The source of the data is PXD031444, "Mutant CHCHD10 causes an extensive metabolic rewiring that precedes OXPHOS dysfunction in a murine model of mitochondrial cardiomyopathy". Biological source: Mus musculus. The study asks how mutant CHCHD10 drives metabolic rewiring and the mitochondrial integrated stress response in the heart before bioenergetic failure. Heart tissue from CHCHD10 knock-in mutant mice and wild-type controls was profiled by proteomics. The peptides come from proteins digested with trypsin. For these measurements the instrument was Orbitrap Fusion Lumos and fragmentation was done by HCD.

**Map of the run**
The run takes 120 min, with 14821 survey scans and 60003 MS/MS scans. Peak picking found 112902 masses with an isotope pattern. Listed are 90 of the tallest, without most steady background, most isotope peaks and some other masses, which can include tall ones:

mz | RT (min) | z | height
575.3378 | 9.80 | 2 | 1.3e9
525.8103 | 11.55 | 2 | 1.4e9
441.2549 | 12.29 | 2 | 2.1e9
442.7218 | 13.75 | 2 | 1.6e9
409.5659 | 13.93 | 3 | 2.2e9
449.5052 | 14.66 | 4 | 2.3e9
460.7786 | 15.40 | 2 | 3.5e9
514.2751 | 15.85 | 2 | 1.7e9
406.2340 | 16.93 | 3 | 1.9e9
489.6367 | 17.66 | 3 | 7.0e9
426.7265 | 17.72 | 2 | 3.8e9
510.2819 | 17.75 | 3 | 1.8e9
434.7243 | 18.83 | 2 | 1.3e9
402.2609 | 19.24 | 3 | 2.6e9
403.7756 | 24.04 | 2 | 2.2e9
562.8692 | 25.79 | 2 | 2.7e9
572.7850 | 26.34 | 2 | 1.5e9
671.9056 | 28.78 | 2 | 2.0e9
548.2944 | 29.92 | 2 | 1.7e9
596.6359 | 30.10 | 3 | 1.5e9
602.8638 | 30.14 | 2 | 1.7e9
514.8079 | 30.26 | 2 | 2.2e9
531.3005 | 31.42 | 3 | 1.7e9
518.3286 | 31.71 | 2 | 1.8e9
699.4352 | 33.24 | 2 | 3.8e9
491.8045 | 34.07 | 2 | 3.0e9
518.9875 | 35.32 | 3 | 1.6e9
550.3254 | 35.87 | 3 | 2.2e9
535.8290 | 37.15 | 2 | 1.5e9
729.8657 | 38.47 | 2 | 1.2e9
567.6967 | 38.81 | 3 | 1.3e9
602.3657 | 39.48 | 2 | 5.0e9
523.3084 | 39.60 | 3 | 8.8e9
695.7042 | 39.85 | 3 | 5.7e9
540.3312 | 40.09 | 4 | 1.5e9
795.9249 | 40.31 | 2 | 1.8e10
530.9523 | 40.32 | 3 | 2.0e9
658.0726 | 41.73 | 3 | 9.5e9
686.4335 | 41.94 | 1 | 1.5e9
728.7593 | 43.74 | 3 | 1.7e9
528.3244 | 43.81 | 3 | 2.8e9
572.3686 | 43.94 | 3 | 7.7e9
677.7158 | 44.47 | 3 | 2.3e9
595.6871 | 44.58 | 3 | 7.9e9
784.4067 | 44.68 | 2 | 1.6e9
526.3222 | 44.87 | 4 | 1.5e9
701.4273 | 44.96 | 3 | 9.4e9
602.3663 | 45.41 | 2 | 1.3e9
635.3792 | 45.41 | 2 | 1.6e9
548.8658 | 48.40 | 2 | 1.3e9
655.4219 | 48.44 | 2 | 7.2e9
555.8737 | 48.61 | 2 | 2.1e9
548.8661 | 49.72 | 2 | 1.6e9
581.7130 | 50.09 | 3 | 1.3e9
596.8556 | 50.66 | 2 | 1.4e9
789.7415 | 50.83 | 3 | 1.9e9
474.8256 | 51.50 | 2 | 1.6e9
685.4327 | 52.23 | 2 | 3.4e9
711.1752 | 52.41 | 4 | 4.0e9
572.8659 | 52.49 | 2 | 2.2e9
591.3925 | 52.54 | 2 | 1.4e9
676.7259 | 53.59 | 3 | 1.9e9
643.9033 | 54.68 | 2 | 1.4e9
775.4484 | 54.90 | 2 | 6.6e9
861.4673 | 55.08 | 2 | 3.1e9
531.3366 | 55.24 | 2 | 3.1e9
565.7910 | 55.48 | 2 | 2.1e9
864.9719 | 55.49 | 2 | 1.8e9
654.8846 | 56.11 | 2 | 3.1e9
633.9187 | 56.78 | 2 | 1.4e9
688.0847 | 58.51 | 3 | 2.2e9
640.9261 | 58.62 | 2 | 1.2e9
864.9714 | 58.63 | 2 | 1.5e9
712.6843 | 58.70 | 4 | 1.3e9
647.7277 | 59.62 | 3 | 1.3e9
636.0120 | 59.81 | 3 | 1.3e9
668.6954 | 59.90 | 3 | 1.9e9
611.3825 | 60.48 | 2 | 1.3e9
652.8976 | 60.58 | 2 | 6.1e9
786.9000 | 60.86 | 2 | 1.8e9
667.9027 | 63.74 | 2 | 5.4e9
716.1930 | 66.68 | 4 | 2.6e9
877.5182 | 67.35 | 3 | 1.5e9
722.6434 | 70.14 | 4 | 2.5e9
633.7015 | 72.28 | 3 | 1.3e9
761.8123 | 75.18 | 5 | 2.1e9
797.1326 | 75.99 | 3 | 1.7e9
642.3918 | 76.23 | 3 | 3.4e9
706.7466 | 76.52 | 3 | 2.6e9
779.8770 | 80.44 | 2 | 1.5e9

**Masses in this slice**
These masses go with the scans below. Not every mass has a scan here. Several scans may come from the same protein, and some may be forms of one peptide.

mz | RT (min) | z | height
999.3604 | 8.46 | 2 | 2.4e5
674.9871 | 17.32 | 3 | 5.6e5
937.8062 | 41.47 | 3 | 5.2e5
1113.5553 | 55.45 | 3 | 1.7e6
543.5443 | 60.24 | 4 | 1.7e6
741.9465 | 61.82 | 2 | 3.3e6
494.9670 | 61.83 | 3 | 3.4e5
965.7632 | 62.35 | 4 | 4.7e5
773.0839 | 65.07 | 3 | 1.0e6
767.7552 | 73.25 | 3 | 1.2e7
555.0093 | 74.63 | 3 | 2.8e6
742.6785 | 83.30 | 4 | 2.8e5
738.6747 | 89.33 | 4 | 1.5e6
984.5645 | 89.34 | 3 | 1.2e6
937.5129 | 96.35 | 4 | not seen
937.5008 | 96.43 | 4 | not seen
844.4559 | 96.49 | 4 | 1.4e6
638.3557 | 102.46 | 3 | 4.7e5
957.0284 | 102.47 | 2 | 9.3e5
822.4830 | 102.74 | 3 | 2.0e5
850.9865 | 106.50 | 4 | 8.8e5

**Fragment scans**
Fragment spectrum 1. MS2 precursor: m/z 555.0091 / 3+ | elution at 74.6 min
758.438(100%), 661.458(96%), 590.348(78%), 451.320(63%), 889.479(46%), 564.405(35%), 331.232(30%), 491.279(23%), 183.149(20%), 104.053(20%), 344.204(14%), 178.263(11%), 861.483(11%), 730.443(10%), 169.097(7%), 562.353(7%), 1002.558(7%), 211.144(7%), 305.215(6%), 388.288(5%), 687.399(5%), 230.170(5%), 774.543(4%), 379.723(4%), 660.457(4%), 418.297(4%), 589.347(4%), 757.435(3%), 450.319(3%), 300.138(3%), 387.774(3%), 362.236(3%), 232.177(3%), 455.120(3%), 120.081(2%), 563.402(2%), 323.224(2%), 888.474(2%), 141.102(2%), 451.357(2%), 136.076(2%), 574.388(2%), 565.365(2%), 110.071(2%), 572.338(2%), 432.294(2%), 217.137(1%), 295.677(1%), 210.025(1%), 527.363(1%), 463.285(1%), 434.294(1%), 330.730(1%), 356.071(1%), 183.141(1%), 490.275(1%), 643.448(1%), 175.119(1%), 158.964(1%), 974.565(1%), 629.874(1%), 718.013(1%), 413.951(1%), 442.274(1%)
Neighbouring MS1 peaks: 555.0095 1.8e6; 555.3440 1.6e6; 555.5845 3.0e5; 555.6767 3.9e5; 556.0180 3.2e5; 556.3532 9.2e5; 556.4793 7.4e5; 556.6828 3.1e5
Proposed sequence: [TMTpro]-GEVPAMLPLK[TMTpro]
Confidence: 0.99
Protein: Transmembrane protein 223 (Tmem223, Q9CQE2)
Fragment annotation:
* 758.438 = b5
* 661.458 = y3
* 590.348 = b3
* 451.320 = y1
* 889.479 = b6
* 564.405 = y2
* 331.232 = y3++
* 491.279 = b2
* 183.149 = internal-LP-CO
* 104.053 = immonium M
* 861.483 = a6
* 730.443 = a5
* 169.097 = internal-PA
* 562.353 = a3
* 1002.558 = b7
* 211.144 = internal-LP
* 305.215 = tag ion
* 687.399 = b4
* 774.543 = y4
* 300.138 = internal-PAM
* 387.774 = y4++
* 362.236 = b1
* 141.102 = internal-PA-CO
* 572.338 = b3-H2O
* 463.285 = a2
* 434.294 = y1-NH3
* 643.448 = y3-H2O
* 974.565 = a7

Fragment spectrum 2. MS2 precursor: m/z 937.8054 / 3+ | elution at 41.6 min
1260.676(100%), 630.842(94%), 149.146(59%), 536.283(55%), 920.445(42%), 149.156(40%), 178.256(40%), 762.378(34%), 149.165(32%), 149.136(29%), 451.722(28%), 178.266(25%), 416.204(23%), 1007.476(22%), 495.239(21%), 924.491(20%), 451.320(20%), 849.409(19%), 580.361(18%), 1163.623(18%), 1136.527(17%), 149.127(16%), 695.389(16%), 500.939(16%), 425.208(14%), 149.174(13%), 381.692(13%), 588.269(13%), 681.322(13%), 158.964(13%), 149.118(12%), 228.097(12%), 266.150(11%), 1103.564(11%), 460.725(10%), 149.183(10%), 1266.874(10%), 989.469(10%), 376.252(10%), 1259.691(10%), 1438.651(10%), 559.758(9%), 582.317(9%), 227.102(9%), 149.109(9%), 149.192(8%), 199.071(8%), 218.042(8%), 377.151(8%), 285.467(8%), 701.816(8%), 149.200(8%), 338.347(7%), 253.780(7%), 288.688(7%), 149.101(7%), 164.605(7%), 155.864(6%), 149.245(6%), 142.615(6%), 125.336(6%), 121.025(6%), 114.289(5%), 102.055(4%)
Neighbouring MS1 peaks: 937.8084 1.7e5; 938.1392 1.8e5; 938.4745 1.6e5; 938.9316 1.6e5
Proposed sequence: [TMTpro]-AC[Carbamidomethyl]PESASEGSSALPPAATQDEK[TMTpro]
Confidence: 0.99
Protein: Cordon-bleu protein-like 1 (Cobll1, Q3UMF0)
Fragment annotation:
* 1260.676 = y9
* 630.842 = y9++
* 536.283 = b2
* 920.445 = b6
* 762.378 = b4
* 1007.476 = b7
* 924.491 = y5
* 451.320 = y1
* 849.409 = b5
* 580.361 = y2
* 1163.623 = y8
* 1136.527 = b8
* 695.389 = y3
* 266.150 = internal-PPA
* 989.469 = b7-H2O
* 376.252 = b1
* 1438.651 = b12
* 582.317 = y8++
* 227.102 = internal-PE
* 102.055 = immonium E

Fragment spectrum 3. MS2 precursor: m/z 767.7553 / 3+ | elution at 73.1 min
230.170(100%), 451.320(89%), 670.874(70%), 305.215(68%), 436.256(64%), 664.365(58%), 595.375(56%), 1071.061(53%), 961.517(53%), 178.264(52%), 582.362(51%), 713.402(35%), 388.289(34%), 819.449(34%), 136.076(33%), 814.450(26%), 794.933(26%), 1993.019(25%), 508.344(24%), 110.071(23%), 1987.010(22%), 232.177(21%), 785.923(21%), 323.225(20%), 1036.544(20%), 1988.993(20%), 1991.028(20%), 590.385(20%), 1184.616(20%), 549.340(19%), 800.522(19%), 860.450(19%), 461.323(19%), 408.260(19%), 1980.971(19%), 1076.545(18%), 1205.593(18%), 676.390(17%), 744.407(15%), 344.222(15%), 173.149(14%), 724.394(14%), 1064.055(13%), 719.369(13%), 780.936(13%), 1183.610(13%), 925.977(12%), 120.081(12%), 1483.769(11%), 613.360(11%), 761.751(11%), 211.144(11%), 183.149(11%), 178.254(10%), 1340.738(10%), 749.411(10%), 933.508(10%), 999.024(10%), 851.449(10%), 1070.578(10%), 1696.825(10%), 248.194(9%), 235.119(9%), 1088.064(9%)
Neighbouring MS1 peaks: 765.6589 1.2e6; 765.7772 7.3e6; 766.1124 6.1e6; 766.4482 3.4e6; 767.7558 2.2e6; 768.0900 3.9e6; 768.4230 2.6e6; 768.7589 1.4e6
Proposed sequence: [TMTpro]-MLDK[TMTpro]EDFTMMK[TMTpro]
Confidence: 0.99
Protein: Glycogen [starch] synthase, muscle (Gys1, Q9Z1E4)
Fragment annotation:
* 451.320 = y1
* 670.874 = b6++
* 305.215 = tag ion
* 436.256 = b1
* 664.365 = b3
* 961.517 = y5
* 582.362 = y2
* 713.402 = y3
* 819.449 = y8++
* 814.450 = y4
* 794.933 = b8++
* 785.923 = b8-H2O++
* 549.340 = b2
* 860.450 = b9++
* 408.260 = a1
* 1076.545 = y6
* 1205.593 = y7
* 744.407 = b7++
* 925.977 = b10++
* 120.081 = immonium F
* 613.360 = b5++
* 761.751 = p-H2O+++
* 1340.738 = b6
* 933.508 = y10++
* 851.449 = b9-H2O++

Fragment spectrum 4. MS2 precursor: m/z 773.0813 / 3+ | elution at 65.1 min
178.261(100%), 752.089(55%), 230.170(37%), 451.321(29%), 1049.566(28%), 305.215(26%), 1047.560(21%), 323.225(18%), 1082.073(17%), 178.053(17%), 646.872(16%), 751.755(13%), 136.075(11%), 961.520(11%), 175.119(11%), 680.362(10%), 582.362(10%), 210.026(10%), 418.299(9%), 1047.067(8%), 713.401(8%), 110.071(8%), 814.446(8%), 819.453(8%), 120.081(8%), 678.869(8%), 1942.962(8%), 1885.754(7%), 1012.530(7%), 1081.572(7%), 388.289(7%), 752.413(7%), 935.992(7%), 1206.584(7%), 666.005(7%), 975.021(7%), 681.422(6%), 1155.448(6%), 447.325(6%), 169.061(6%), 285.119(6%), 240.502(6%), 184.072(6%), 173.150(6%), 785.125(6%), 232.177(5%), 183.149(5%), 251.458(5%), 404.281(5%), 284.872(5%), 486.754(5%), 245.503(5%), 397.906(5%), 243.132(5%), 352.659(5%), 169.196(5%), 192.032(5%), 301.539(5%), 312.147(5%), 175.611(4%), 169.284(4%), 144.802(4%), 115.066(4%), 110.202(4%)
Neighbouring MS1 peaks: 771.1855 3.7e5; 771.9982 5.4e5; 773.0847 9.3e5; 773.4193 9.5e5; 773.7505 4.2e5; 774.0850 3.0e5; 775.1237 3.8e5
Relative to scan 3, the neutral mass is about 15.98 Da heavier. Recurring here: that scan's y1, y2, y3, y4, y5 and y8++. Shifted by that mass, divided by the ion's charge: that scan's b6++ to 678.869, b7++ to 752.413.
Proposed sequence: [TMTpro]-M[Oxidation]LDK[TMTpro]EDFTMMK[TMTpro]
Confidence: 0.90
Protein: Glycogen [starch] synthase, muscle (Gys1, Q9Z1E4)
Fragment annotation:
* 451.321 = y1
* 305.215 = tag ion
* 751.755 = p-CH4SO+++
* 961.520 = y5
* 680.362 = b3
* 582.362 = y2
* 713.401 = y3
* 814.446 = y4
* 819.453 = y8++
* 120.081 = immonium F
* 678.869 = b6++
* 752.413 = b7++

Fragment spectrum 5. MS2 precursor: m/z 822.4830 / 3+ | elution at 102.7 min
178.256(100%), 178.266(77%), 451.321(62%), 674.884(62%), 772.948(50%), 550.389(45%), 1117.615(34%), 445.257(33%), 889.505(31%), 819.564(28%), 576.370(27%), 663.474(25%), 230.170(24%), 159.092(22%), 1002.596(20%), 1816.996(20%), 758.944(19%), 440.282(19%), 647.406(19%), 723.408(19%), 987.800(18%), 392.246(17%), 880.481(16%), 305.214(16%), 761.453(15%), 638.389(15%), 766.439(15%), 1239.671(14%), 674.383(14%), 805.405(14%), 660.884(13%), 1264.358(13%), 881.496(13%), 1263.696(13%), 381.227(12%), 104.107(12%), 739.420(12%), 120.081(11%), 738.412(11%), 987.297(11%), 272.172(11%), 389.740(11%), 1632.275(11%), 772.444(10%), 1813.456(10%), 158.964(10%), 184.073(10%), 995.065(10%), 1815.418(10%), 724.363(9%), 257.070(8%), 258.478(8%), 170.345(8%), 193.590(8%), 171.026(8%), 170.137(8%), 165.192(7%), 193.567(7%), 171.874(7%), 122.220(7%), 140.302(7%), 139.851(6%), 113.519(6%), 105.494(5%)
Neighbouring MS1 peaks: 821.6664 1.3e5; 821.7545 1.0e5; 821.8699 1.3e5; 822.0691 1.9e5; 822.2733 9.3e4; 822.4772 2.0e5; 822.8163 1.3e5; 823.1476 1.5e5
Proposed sequence: [TMTpro]-SALANQIDWTEIGVIVK[TMTpro]
Confidence: 0.99
Protein: Ribosome quality control complex subunit NEMF (Nemf, Q8CCP0)
Fragment annotation:
* 451.321 = y1
* 550.389 = y2
* 1117.615 = b8
* 889.505 = b6
* 819.564 = y5
* 576.370 = b3
* 663.474 = y3
* 159.092 = immonium W
* 1002.596 = b7
* 647.406 = b4
* 392.246 = b1
* 305.214 = tag ion
* 761.453 = b5

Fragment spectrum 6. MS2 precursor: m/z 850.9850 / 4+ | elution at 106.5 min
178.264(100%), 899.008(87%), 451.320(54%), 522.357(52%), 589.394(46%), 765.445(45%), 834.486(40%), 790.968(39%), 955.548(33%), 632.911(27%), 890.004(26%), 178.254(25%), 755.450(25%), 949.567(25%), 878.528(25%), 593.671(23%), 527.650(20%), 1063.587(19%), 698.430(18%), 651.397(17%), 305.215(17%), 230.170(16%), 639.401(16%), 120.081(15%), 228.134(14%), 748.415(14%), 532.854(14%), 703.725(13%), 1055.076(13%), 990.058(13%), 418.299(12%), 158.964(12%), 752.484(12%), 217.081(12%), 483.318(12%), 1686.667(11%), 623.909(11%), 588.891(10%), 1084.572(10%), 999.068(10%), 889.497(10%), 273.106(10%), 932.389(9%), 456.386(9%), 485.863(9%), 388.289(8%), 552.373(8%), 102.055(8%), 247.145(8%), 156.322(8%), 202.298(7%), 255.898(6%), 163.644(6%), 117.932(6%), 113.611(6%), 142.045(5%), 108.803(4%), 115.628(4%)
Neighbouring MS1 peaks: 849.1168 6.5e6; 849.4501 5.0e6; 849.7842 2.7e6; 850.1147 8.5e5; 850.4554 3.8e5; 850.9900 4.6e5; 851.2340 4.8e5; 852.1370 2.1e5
Proposed sequence: [TMTpro]-LK[TMTpro]DVISMNASELSEVQVALNEAK[TMTpro]
Confidence: 0.99
Protein: Transport and Golgi organization protein 1 homolog (Mia3, Q8BI84)
Fragment annotation:
* 899.008 = b11++
* 451.320 = y1
* 522.357 = y2
* 589.394 = b5++
* 765.445 = y4
* 834.486 = b10++
* 790.968 = b9++
* 955.548 = b12++
* 632.911 = b6++
* 890.004 = b11-H2O++
* 755.450 = b8++
* 949.567 = y6
* 878.528 = y5
* 1063.587 = b14++
* 698.430 = b7++
* 651.397 = y3
* 305.215 = tag ion
* 228.134 = internal-VQ
* 748.415 = y4-NH3
* 532.854 = b4++
* 1055.076 = b14-NH3++
* 990.058 = b13-H2O++
* 418.299 = b1
* 217.081 = internal-SE
* 483.318 = b3++
* 623.909 = b6-H2O++
* 999.068 = b13++
* 102.055 = immonium E

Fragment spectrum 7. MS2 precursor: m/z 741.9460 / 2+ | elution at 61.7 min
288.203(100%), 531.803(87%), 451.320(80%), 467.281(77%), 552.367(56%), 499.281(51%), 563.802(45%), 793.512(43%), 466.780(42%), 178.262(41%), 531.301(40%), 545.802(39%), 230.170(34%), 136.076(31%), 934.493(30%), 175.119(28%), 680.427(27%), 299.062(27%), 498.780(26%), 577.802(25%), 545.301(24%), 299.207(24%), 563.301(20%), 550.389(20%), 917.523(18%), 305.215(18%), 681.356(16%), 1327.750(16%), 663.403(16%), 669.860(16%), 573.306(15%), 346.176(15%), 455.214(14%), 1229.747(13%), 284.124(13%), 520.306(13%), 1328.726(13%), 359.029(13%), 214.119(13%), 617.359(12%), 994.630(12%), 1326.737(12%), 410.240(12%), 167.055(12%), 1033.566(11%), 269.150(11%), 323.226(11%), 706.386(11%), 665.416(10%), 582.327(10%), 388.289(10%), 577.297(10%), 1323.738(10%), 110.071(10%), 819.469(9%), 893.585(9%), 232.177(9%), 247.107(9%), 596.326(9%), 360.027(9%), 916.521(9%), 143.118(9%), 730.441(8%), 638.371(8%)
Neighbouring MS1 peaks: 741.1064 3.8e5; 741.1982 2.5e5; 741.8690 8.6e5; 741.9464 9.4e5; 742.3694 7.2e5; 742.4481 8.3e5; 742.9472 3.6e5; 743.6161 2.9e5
Proposed sequence: VGGIYTVLQTK[TMTpro]
Confidence: 0.98
Protein: Glycogen [starch] synthase, muscle (Gys1, Q9Z1E4)
Fragment annotation:
* 451.320 = y1
* 552.367 = y2
* 793.512 = y4
* 136.076 = immonium Y
* 680.427 = y3
* 305.215 = tag ion
* 663.403 = y3-NH3
* 573.306 = b6-H2O
* 214.119 = b3

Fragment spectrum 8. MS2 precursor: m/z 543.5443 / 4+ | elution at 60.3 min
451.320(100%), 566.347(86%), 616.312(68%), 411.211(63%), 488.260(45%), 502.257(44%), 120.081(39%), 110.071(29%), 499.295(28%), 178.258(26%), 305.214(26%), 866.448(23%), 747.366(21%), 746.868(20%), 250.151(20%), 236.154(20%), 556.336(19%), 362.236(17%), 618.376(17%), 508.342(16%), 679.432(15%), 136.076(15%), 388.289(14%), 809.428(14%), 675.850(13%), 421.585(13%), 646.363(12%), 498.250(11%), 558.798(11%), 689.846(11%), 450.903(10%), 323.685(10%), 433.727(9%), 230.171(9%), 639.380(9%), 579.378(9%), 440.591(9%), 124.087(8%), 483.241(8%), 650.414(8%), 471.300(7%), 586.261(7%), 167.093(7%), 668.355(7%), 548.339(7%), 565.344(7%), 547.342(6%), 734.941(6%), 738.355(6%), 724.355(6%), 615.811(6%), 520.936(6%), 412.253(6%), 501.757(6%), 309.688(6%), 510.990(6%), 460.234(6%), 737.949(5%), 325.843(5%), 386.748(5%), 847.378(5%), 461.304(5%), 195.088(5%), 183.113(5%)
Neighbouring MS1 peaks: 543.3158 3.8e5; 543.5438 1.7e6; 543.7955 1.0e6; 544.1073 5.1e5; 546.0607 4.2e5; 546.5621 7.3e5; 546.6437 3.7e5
Proposed sequence: [TMTpro]-GHFYGHLDFNLDK[TMTpro]
Confidence: 0.99
Protein: Glycogen [starch] synthase, muscle (Gys1, Q9Z1E4)
Fragment annotation:
* 451.320 = y1
* 566.347 = y2
* 616.312 = b8++
* 411.211 = b8+++
* 502.257 = b6++
* 120.081 = immonium F
* 110.071 = immonium H
* 499.295 = b2
* 305.214 = tag ion
* 866.448 = b5
* 747.366 = b10++ iso1
* 746.868 = b10++
* 250.151 = b2++
* 362.236 = b1
* 679.432 = y3
* 136.076 = immonium Y
* 809.428 = b4
* 646.363 = b3
* 498.250 = b10+++
* 558.798 = b7++
* 689.846 = b9++
* 323.685 = b3++
* 433.727 = b5++
* 471.300 = a2
* 167.093 = internal-GH-CO
* 548.339 = y2-H2O
* 738.355 = b10-NH3++
* 460.234 = b9+++
* 195.088 = internal-GH

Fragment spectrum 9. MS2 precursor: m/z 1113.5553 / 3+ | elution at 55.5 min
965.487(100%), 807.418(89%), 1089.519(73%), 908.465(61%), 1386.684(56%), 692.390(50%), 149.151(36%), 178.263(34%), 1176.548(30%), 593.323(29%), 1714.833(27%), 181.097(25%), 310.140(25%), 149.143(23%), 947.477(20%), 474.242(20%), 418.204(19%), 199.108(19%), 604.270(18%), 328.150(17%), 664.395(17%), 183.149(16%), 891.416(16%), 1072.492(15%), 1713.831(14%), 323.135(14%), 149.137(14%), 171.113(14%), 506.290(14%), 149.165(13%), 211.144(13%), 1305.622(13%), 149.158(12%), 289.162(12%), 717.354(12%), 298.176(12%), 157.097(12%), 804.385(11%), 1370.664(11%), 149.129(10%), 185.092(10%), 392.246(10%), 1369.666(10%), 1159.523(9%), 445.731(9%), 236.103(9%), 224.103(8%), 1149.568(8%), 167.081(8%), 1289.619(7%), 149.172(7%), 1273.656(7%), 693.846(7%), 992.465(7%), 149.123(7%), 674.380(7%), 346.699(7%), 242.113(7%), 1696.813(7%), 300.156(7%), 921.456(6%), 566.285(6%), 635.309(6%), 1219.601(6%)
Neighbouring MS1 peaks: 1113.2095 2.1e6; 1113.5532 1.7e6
Proposed sequence: [TMTpro]-SNSVDTGPSSSLSTPTEPLSPTSSLGEERN selected as M+1
Confidence: 0.90
Protein: Glycogen [starch] synthase, muscle (Gys1, Q9Z1E4)
Fragment annotation:
* 965.487 = b7
* 807.418 = b5
* 1089.519 = y10
* 908.465 = b6
* 1386.684 = y13
* 692.390 = b4
* 1176.548 = y11
* 593.323 = b3
* 1714.833 = y16 iso1
* 181.097 = internal-TP-H2O
* 310.140 = internal-PTE-H2O
* 947.477 = b7-H2O
* 418.204 = y3
* 199.108 = internal-TP
* 604.270 = y5
* 328.150 = internal-PTE
* 664.395 = a4
* 183.149 = internal-PL-CO
* 891.416 = y8
* 1072.492 = y10-NH3
* 1713.831 = y16
* 171.113 = internal-LG
* 506.290 = b2
* 211.144 = internal-PL
* 1305.622 = b11-H2O
* 289.162 = y2
* 717.354 = y6
* 298.176 = internal-PLS
* 157.097 = internal-PS-CO
* 804.385 = y7
* 1370.664 = y13-NH3 iso1
* 185.092 = internal-PS
* 392.246 = b1
* 1369.666 = y13-NH3
* 1159.523 = y11-NH3
* 224.103 = internal-GPS-H2O
* 1149.568 = b9
* 167.081 = internal-PS-H2O
* 693.846 = y13++
* 992.465 = y9
* 674.380 = b4-H2O
* 242.113 = internal-GPS
* 1696.813 = y16-NH3
* 300.156 = internal-TPT

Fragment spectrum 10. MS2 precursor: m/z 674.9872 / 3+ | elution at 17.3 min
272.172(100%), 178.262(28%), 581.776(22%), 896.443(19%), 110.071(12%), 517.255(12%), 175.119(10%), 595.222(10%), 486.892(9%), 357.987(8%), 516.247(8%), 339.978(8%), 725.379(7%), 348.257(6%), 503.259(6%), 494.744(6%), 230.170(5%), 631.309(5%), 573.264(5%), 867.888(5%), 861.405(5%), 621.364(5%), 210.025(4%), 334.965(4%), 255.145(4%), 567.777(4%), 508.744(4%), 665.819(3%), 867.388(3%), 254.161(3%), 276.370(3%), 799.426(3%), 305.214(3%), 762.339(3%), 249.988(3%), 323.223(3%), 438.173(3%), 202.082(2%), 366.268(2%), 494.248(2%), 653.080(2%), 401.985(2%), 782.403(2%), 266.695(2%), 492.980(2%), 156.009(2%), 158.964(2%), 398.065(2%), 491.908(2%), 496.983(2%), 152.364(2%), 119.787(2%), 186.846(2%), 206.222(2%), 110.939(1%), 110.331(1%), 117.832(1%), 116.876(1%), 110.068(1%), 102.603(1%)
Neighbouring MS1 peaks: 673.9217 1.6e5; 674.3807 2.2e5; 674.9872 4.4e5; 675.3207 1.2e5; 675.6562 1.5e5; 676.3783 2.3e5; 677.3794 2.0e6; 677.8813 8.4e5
Proposed sequence: [TMTpro]-GTFDGNHEVSNSSDPR
Confidence: 0.99
Protein: Cordon-bleu protein-like 1 (Cobll1, Q3UMF0)
Fragment annotation:
* 272.172 = y2
* 581.776 = b8++
* 896.443 = b6
* 110.071 = immonium H
* 517.255 = b7++
* 175.119 = y1
* 725.379 = b4
* 631.309 = b9++
* 573.264 = b8-NH3++
* 867.888 = b14-NH3++
* 861.405 = y8
* 255.145 = y2-NH3
* 508.744 = b7-NH3++
* 665.819 = b10-H2O++
* 867.388 = b14-H2O++
* 254.161 = y2-H2O
* 305.214 = tag ion
* 762.339 = y7
* 438.173 = internal-GNHE
* 202.082 = internal-SN
* 782.403 = b5

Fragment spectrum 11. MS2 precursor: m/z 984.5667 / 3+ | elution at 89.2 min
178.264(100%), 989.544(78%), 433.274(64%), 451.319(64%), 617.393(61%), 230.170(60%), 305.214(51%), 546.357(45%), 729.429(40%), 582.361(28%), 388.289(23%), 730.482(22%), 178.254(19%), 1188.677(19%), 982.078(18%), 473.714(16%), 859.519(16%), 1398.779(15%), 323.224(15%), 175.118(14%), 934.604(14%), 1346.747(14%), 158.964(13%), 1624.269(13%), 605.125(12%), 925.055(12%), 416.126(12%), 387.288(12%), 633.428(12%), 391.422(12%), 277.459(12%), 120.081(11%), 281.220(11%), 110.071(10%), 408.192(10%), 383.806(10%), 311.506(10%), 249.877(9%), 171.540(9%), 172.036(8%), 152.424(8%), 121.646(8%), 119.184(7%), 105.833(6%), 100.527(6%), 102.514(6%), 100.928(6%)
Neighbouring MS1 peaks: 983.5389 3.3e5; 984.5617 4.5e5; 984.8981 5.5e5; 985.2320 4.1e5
Proposed sequence: [TMTpro]-QLALETIDINK[TMTpro]DPYFMK[TMTpro]
Confidence: 0.99
Protein: Splicing factor 3A subunit 2 (Sf3a2, Q62203)
Fragment annotation:
* 989.544 = y5
* 433.274 = b1
* 451.319 = y1
* 617.393 = b3
* 305.214 = tag ion
* 546.357 = b2
* 729.429 = y3
* 582.361 = y2
* 730.482 = b4
* 1188.677 = b8
* 982.078 = b12++
* 859.519 = b5
* 1398.779 = b10-NH3
* 120.081 = immonium F
* 408.192 = internal-PYF

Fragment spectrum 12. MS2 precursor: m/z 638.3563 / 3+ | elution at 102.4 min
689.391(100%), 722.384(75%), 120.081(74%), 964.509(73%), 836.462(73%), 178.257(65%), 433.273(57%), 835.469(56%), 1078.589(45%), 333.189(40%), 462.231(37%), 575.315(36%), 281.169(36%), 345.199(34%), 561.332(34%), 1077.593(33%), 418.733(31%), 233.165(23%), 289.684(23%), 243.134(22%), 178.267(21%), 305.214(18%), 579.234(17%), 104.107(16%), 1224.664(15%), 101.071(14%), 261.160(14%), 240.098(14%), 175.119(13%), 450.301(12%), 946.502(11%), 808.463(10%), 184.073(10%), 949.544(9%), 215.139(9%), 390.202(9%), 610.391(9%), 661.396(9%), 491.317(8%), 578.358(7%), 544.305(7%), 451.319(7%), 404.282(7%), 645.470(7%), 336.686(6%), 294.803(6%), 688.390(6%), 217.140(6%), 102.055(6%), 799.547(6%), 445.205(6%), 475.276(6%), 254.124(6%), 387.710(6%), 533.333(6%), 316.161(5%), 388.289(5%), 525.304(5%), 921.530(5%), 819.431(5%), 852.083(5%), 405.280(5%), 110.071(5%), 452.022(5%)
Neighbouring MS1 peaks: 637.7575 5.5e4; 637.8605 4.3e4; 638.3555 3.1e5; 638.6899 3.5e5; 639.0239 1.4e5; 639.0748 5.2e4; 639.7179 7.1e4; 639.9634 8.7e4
Proposed sequence: [TMTpro]-QQQFLEIFLEGTR
Confidence: 0.99
Protein: Glycerol-3-phosphate acyltransferase 1, mitochondrial (Gpam, Q61586)
Fragment annotation:
* 689.391 = b3
* 722.384 = y6
* 120.081 = immonium F
* 964.509 = y8
* 836.462 = b4
* 433.273 = b1
* 835.469 = y7
* 1078.589 = b6
* 333.189 = y3
* 462.231 = y4
* 575.315 = y5
* 561.332 = b2
* 1077.593 = y9
* 233.165 = internal-FL-CO
* 243.134 = internal-LE
* 305.214 = tag ion
* 1224.664 = y10
* 101.071 = immonium Q
* 261.160 = internal-FL
* 175.119 = y1
* 946.502 = y8-H2O
* 808.463 = a4
* 949.544 = b5
* 215.139 = internal-LE-CO
* 390.202 = internal-FLE
* 661.396 = a3
* 544.305 = b2-NH3
* 102.055 = immonium E
* 445.205 = y4-NH3
* 533.333 = a2
* 316.161 = y3-NH3
* 819.431 = b4-NH3
* 405.280 = a1

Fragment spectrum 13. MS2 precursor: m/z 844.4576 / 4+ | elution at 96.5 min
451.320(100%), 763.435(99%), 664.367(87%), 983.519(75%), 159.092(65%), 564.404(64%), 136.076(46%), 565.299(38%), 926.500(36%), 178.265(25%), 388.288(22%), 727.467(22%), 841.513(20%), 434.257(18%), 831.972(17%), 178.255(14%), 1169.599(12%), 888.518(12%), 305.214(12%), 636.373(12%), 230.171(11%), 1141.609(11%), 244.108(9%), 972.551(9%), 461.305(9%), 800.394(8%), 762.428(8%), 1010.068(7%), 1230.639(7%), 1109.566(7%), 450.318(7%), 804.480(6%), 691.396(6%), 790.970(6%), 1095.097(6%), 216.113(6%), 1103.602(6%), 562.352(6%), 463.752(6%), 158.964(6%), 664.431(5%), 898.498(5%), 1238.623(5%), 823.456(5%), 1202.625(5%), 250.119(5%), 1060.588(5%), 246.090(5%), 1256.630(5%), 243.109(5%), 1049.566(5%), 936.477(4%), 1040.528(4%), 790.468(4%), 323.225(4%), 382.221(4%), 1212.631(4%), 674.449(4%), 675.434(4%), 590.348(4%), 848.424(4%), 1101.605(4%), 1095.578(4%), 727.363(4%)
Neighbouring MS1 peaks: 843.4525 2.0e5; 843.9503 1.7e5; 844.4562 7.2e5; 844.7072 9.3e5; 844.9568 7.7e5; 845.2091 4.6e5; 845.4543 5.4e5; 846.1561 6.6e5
Proposed sequence: [TMTpro]-EMVVYGWSTNQLK[TMTpro]EEMNYIK[TMTpro]
Confidence: 0.99
Protein: Myocardial zonula adherens protein (Myzap, Q3UIJ9)
Fragment annotation:
* 451.320 = y1
* 763.435 = b4
* 664.367 = b3
* 983.519 = b6
* 159.092 = immonium W
* 564.404 = y2
* 136.076 = immonium Y
* 565.299 = b2
* 926.500 = b5
* 727.467 = y3
* 841.513 = y4
* 434.257 = b1
* 831.972 = y8++
* 1169.599 = b7
* 888.518 = y9++
* 305.214 = tag ion
* 636.373 = a3
* 1141.609 = a7
* 244.108 = internal-GW
* 972.551 = y5
* 1230.639 = y7
* 804.480 = internal-LK[TMTpro]EE
* 691.396 = internal-K[TMTpro]EE
* 1095.097 = y13-NH3++
* 216.113 = internal-GW-CO
* 1103.602 = y13++
* 562.352 = internal-K[TMTpro]E
* 898.498 = a5
* 1238.623 = b8-H2O
* 823.456 = y8-NH3++
* 246.090 = internal-MN
* 1256.630 = b8
* 243.109 = internal-NQ
* 1212.631 = y7-H2O
* 674.449 = internal-QLK[TMTpro]
* 675.434 = internal-LK[TMTpro]E

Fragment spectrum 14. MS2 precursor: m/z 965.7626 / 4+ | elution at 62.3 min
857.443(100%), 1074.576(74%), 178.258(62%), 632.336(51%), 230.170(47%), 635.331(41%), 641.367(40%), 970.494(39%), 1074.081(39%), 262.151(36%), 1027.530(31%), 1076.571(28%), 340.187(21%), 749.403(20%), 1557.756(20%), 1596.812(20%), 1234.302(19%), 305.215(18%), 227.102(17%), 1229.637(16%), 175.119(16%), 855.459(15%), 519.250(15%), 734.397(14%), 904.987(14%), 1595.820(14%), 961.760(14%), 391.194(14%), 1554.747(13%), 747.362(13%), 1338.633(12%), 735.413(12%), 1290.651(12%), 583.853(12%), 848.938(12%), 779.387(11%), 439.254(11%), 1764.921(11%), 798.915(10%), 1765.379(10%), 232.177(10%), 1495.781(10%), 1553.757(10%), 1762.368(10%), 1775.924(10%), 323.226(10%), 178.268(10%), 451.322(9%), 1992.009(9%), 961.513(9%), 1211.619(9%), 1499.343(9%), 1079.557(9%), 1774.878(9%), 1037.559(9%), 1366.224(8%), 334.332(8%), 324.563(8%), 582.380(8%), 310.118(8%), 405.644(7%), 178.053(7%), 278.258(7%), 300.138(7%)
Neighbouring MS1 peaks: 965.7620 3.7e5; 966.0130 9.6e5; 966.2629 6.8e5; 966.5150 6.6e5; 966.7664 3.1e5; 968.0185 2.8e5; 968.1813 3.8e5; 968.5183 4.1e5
Proposed sequence: [TMTpro]-TNDVK[TMTpro]DSETDPELVITGEEK[TMTpro]DIQESR
Confidence: 0.99
Protein: Transport and Golgi organization protein 1 homolog (Mia3, Q8BI84)
Fragment annotation:
* 857.443 = b10++
* 1074.576 = y16++ iso1
* 632.336 = y5
* 635.331 = b3
* 641.367 = b6++
* 970.494 = b12++
* 1074.081 = y16++
* 262.151 = y2
* 1076.571 = b14++
* 340.187 = internal-PEL
* 749.403 = b8++
* 1596.812 = y11 iso1
* 305.215 = tag ion
* 227.102 = internal-PE
* 175.119 = y1
* 519.250 = y4
* 734.397 = b4
* 1595.820 = y11
* 961.760 = p-NH3++++ iso1
* 391.194 = y3
* 747.362 = y6
* 583.853 = b5++
* 848.938 = b10-NH3++
* 439.254 = internal-PELV
* 961.513 = p-NH3++++

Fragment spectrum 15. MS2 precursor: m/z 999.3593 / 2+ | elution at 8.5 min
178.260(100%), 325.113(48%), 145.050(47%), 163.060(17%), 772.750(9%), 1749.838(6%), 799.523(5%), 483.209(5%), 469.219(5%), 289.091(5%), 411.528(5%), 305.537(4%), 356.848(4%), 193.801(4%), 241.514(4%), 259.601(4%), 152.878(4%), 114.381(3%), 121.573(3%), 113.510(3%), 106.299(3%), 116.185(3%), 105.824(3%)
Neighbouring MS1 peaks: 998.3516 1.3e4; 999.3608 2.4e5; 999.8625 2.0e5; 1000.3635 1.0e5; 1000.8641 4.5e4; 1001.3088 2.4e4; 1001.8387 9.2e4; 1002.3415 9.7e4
Proposed sequence: unassigned

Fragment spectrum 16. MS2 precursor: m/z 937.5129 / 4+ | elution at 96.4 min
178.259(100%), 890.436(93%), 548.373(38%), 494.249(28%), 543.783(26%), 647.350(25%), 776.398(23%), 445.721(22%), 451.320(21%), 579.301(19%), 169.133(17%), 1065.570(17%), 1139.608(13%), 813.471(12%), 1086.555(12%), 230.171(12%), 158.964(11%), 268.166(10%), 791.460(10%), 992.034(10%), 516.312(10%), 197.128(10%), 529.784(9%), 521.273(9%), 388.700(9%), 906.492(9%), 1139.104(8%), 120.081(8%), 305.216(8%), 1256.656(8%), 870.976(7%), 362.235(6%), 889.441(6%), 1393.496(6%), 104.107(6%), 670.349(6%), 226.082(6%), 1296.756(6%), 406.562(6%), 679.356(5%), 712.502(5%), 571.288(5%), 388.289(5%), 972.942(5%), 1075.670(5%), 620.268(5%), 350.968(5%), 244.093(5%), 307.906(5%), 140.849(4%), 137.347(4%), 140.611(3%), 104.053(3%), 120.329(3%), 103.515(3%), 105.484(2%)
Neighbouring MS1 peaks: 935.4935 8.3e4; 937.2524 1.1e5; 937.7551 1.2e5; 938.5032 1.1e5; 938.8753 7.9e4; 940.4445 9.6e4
Proposed sequence: [TMTpro]-GPGMENPVAVTIFFGANDSSLK[TMTpro]DENPK[TMTpro]
Confidence: 0.90
Protein: Isoamyl acetate-hydrolyzing esterase 1 homolog (Iah1, Q9DB29)
Fragment annotation:
* 890.436 = b6
* 548.373 = y2
* 647.350 = b4
* 776.398 = b5
* 451.320 = y1
* 169.133 = internal-PV-CO
* 1065.570 = y14++
* 1139.608 = y15++ iso1
* 813.471 = y9++
* 1086.555 = b8
* 268.166 = internal-PVA
* 791.460 = y4
* 992.034 = y13++
* 516.312 = b3
* 197.128 = internal-PV
* 906.492 = y5
* 1139.104 = y15++
* 120.081 = immonium F
* 305.216 = tag ion
* 1256.656 = b10
* 870.976 = y10++
* 362.235 = b1
* 226.082 = internal-EN-H2O
* 244.093 = internal-EN
* 104.053 = immonium M

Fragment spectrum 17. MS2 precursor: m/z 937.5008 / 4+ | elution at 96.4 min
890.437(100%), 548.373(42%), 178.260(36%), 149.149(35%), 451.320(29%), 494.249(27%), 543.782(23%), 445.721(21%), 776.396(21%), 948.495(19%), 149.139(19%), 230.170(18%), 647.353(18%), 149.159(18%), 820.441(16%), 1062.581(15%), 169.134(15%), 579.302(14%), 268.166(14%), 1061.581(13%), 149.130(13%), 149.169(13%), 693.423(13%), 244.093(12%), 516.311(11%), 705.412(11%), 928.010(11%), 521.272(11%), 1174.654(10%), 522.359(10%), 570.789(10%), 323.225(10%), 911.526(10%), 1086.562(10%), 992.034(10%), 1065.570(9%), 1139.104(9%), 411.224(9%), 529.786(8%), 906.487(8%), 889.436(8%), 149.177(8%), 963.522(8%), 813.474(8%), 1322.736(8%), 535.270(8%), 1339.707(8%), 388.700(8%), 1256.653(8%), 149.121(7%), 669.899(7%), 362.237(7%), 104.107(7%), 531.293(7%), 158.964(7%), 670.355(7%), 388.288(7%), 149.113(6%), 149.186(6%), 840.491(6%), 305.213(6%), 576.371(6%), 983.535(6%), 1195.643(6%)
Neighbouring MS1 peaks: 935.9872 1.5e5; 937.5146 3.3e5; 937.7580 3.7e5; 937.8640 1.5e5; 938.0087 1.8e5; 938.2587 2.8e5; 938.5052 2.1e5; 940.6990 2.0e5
Same precursor as scan 16 and at about the same time. The peaks in common include that scan's b10, y1, y2, y5, y9++, y13++, y14++ and y15++.
Proposed sequence: [TMTpro]-GPGMENPVAVTIFFGANDSSLK[TMTpro]DENPK[TMTpro]
Confidence: 0.99
Protein: Isoamyl acetate-hydrolyzing esterase 1 homolog (Iah1, Q9DB29)
Fragment annotation:
* 890.437 = b6
* 548.373 = y2
* 451.320 = y1
* 776.396 = b5
* 647.353 = b4
* 268.166 = internal-PVA
* 516.311 = b3
* 928.010 = y11++
* 1086.562 = b8
* 992.034 = y13++
* 1065.570 = y14++
* 1139.104 = y15++
* 906.487 = y5
* 963.522 = y12++
* 813.474 = y9++
* 1339.707 = b11-H2O
* 1256.653 = b10
* 669.899 = y6++
* 362.237 = b1
* 305.213 = tag ion
* 983.535 = y13-NH3++
* 1195.643 = y16++

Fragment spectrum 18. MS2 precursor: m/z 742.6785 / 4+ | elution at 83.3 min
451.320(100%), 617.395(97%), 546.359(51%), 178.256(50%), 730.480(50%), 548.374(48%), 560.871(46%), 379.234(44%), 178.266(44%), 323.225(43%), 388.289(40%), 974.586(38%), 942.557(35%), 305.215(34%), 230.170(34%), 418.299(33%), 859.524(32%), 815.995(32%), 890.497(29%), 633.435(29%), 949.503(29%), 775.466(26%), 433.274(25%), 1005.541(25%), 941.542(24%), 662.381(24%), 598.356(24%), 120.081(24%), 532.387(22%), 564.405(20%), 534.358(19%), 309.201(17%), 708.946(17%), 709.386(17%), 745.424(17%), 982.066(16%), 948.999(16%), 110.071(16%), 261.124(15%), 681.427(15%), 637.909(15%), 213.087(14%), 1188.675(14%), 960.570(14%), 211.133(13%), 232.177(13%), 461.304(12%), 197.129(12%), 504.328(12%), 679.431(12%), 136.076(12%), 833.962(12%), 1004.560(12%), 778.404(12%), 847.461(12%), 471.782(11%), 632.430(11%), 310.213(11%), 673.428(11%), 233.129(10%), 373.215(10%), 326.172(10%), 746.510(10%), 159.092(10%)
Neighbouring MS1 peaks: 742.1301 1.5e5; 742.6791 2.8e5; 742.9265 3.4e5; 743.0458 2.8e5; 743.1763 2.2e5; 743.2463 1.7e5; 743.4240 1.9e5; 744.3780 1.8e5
Against scan 11, the neutral mass is about 16.01 Da heavier. The peaks in common include that scan's b1, b2, b3, b4, b5, b8, b12++ and y1. Moved by the same mass: scan 11's y2 to 598.356, y3 to 745.424, y5 to 1005.541.
Proposed sequence: [TMTpro]-QLALETIDINK[TMTpro]DPYFM[Oxidation]K[TMTpro]
Confidence: 0.90
Protein: Splicing factor 3A subunit 2 (Sf3a2, Q62203)
Fragment annotation:
* 451.320 = y1
* 617.395 = b3
* 546.359 = b2
* 730.480 = b4
* 942.557 = b6-H2O
* 305.215 = tag ion
* 859.524 = b5
* 890.497 = y9++
* 775.466 = internal-DINK[TMTpro]
* 433.274 = b1
* 1005.541 = y5
* 941.542 = y5-CH4SO
* 662.381 = internal-NK[TMTpro]D
* 598.356 = y2
* 120.081 = immonium F
* 534.358 = y2-CH4SO
* 745.424 = y3
* 982.066 = b12++
* 681.427 = y3-CH4SO
* 1188.675 = b8
* 960.570 = b6
* 136.076 = immonium Y
* 833.962 = y8++
* 1004.560 = y11++
* 373.215 = y3++

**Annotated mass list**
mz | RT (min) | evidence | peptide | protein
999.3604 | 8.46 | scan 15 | no label | -
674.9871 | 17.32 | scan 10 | [TMTpro]-GTFDGNHEVSNSSDPR | Cobll1
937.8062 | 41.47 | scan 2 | [TMTpro]-AC[Carbamidomethyl]PESASEGSSALPPAATQDEK[TMTpro] | Cobll1
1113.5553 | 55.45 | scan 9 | [TMTpro]-SNSVDTGPSSSLSTPTEPLSPTSSLGEERN selected as M+1 | Gys1
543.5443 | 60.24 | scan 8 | [TMTpro]-GHFYGHLDFNLDK[TMTpro] | Gys1
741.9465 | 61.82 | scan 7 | VGGIYTVLQTK[TMTpro] | Gys1
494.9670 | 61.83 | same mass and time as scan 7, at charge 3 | VGGIYTVLQTK[TMTpro] | Gys1
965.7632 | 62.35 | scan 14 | [TMTpro]-TNDVK[TMTpro]DSETDPELVITGEEK[TMTpro]DIQESR | Mia3
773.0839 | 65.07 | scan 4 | [TMTpro]-M[Oxidation]LDK[TMTpro]EDFTMMK[TMTpro] | Gys1
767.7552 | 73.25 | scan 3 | [TMTpro]-MLDK[TMTpro]EDFTMMK[TMTpro] | Gys1
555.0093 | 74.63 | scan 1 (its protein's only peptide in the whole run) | [TMTpro]-GEVPAMLPLK[TMTpro] | Tmem223 (rests on one peptide)
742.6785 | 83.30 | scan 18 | [TMTpro]-QLALETIDINK[TMTpro]DPYFM[Oxidation]K[TMTpro] | Sf3a2
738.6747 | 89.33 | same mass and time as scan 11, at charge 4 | [TMTpro]-QLALETIDINK[TMTpro]DPYFMK[TMTpro] | Sf3a2
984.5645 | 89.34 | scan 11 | [TMTpro]-QLALETIDINK[TMTpro]DPYFMK[TMTpro] | Sf3a2
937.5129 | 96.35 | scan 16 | [TMTpro]-GPGMENPVAVTIFFGANDSSLK[TMTpro]DENPK[TMTpro] | Iah1
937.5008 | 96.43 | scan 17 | [TMTpro]-GPGMENPVAVTIFFGANDSSLK[TMTpro]DENPK[TMTpro] | Iah1
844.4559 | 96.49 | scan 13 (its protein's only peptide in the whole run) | [TMTpro]-EMVVYGWSTNQLK[TMTpro]EEMNYIK[TMTpro] | Myzap (rests on one peptide)
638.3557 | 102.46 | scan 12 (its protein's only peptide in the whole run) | [TMTpro]-QQQFLEIFLEGTR | Gpam (rests on one peptide)
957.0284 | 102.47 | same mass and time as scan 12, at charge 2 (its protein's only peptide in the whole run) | [TMTpro]-QQQFLEIFLEGTR | Gpam (rests on one peptide)
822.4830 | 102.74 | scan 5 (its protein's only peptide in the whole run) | [TMTpro]-SALANQIDWTEIGVIVK[TMTpro] | Nemf (rests on one peptide)
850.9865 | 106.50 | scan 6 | [TMTpro]-LK[TMTpro]DVISMNASELSEVQVALNEAK[TMTpro] | Mia3

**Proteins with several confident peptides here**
- Scans 2 and 10: 2 peptides of Cordon-bleu protein-like 1 (Cobll1, Q3UMF0). These scans cover residues 695-710 and 1147-1168 of its 1273 residues.
- Scans 3, 4, 7, 8 and 9: 4 peptides of Glycogen [starch] synthase, muscle (Gys1, Q9Z1E4). These scans cover residues 40-50, 310-322, 419-429 and 709-738 of its 738 residues.
- Scans 6 and 14: 2 peptides of Transport and Golgi organization protein 1 homolog (Mia3, Q8BI84). These scans cover residues 435-460 and 1341-1363 of its 1930 residues.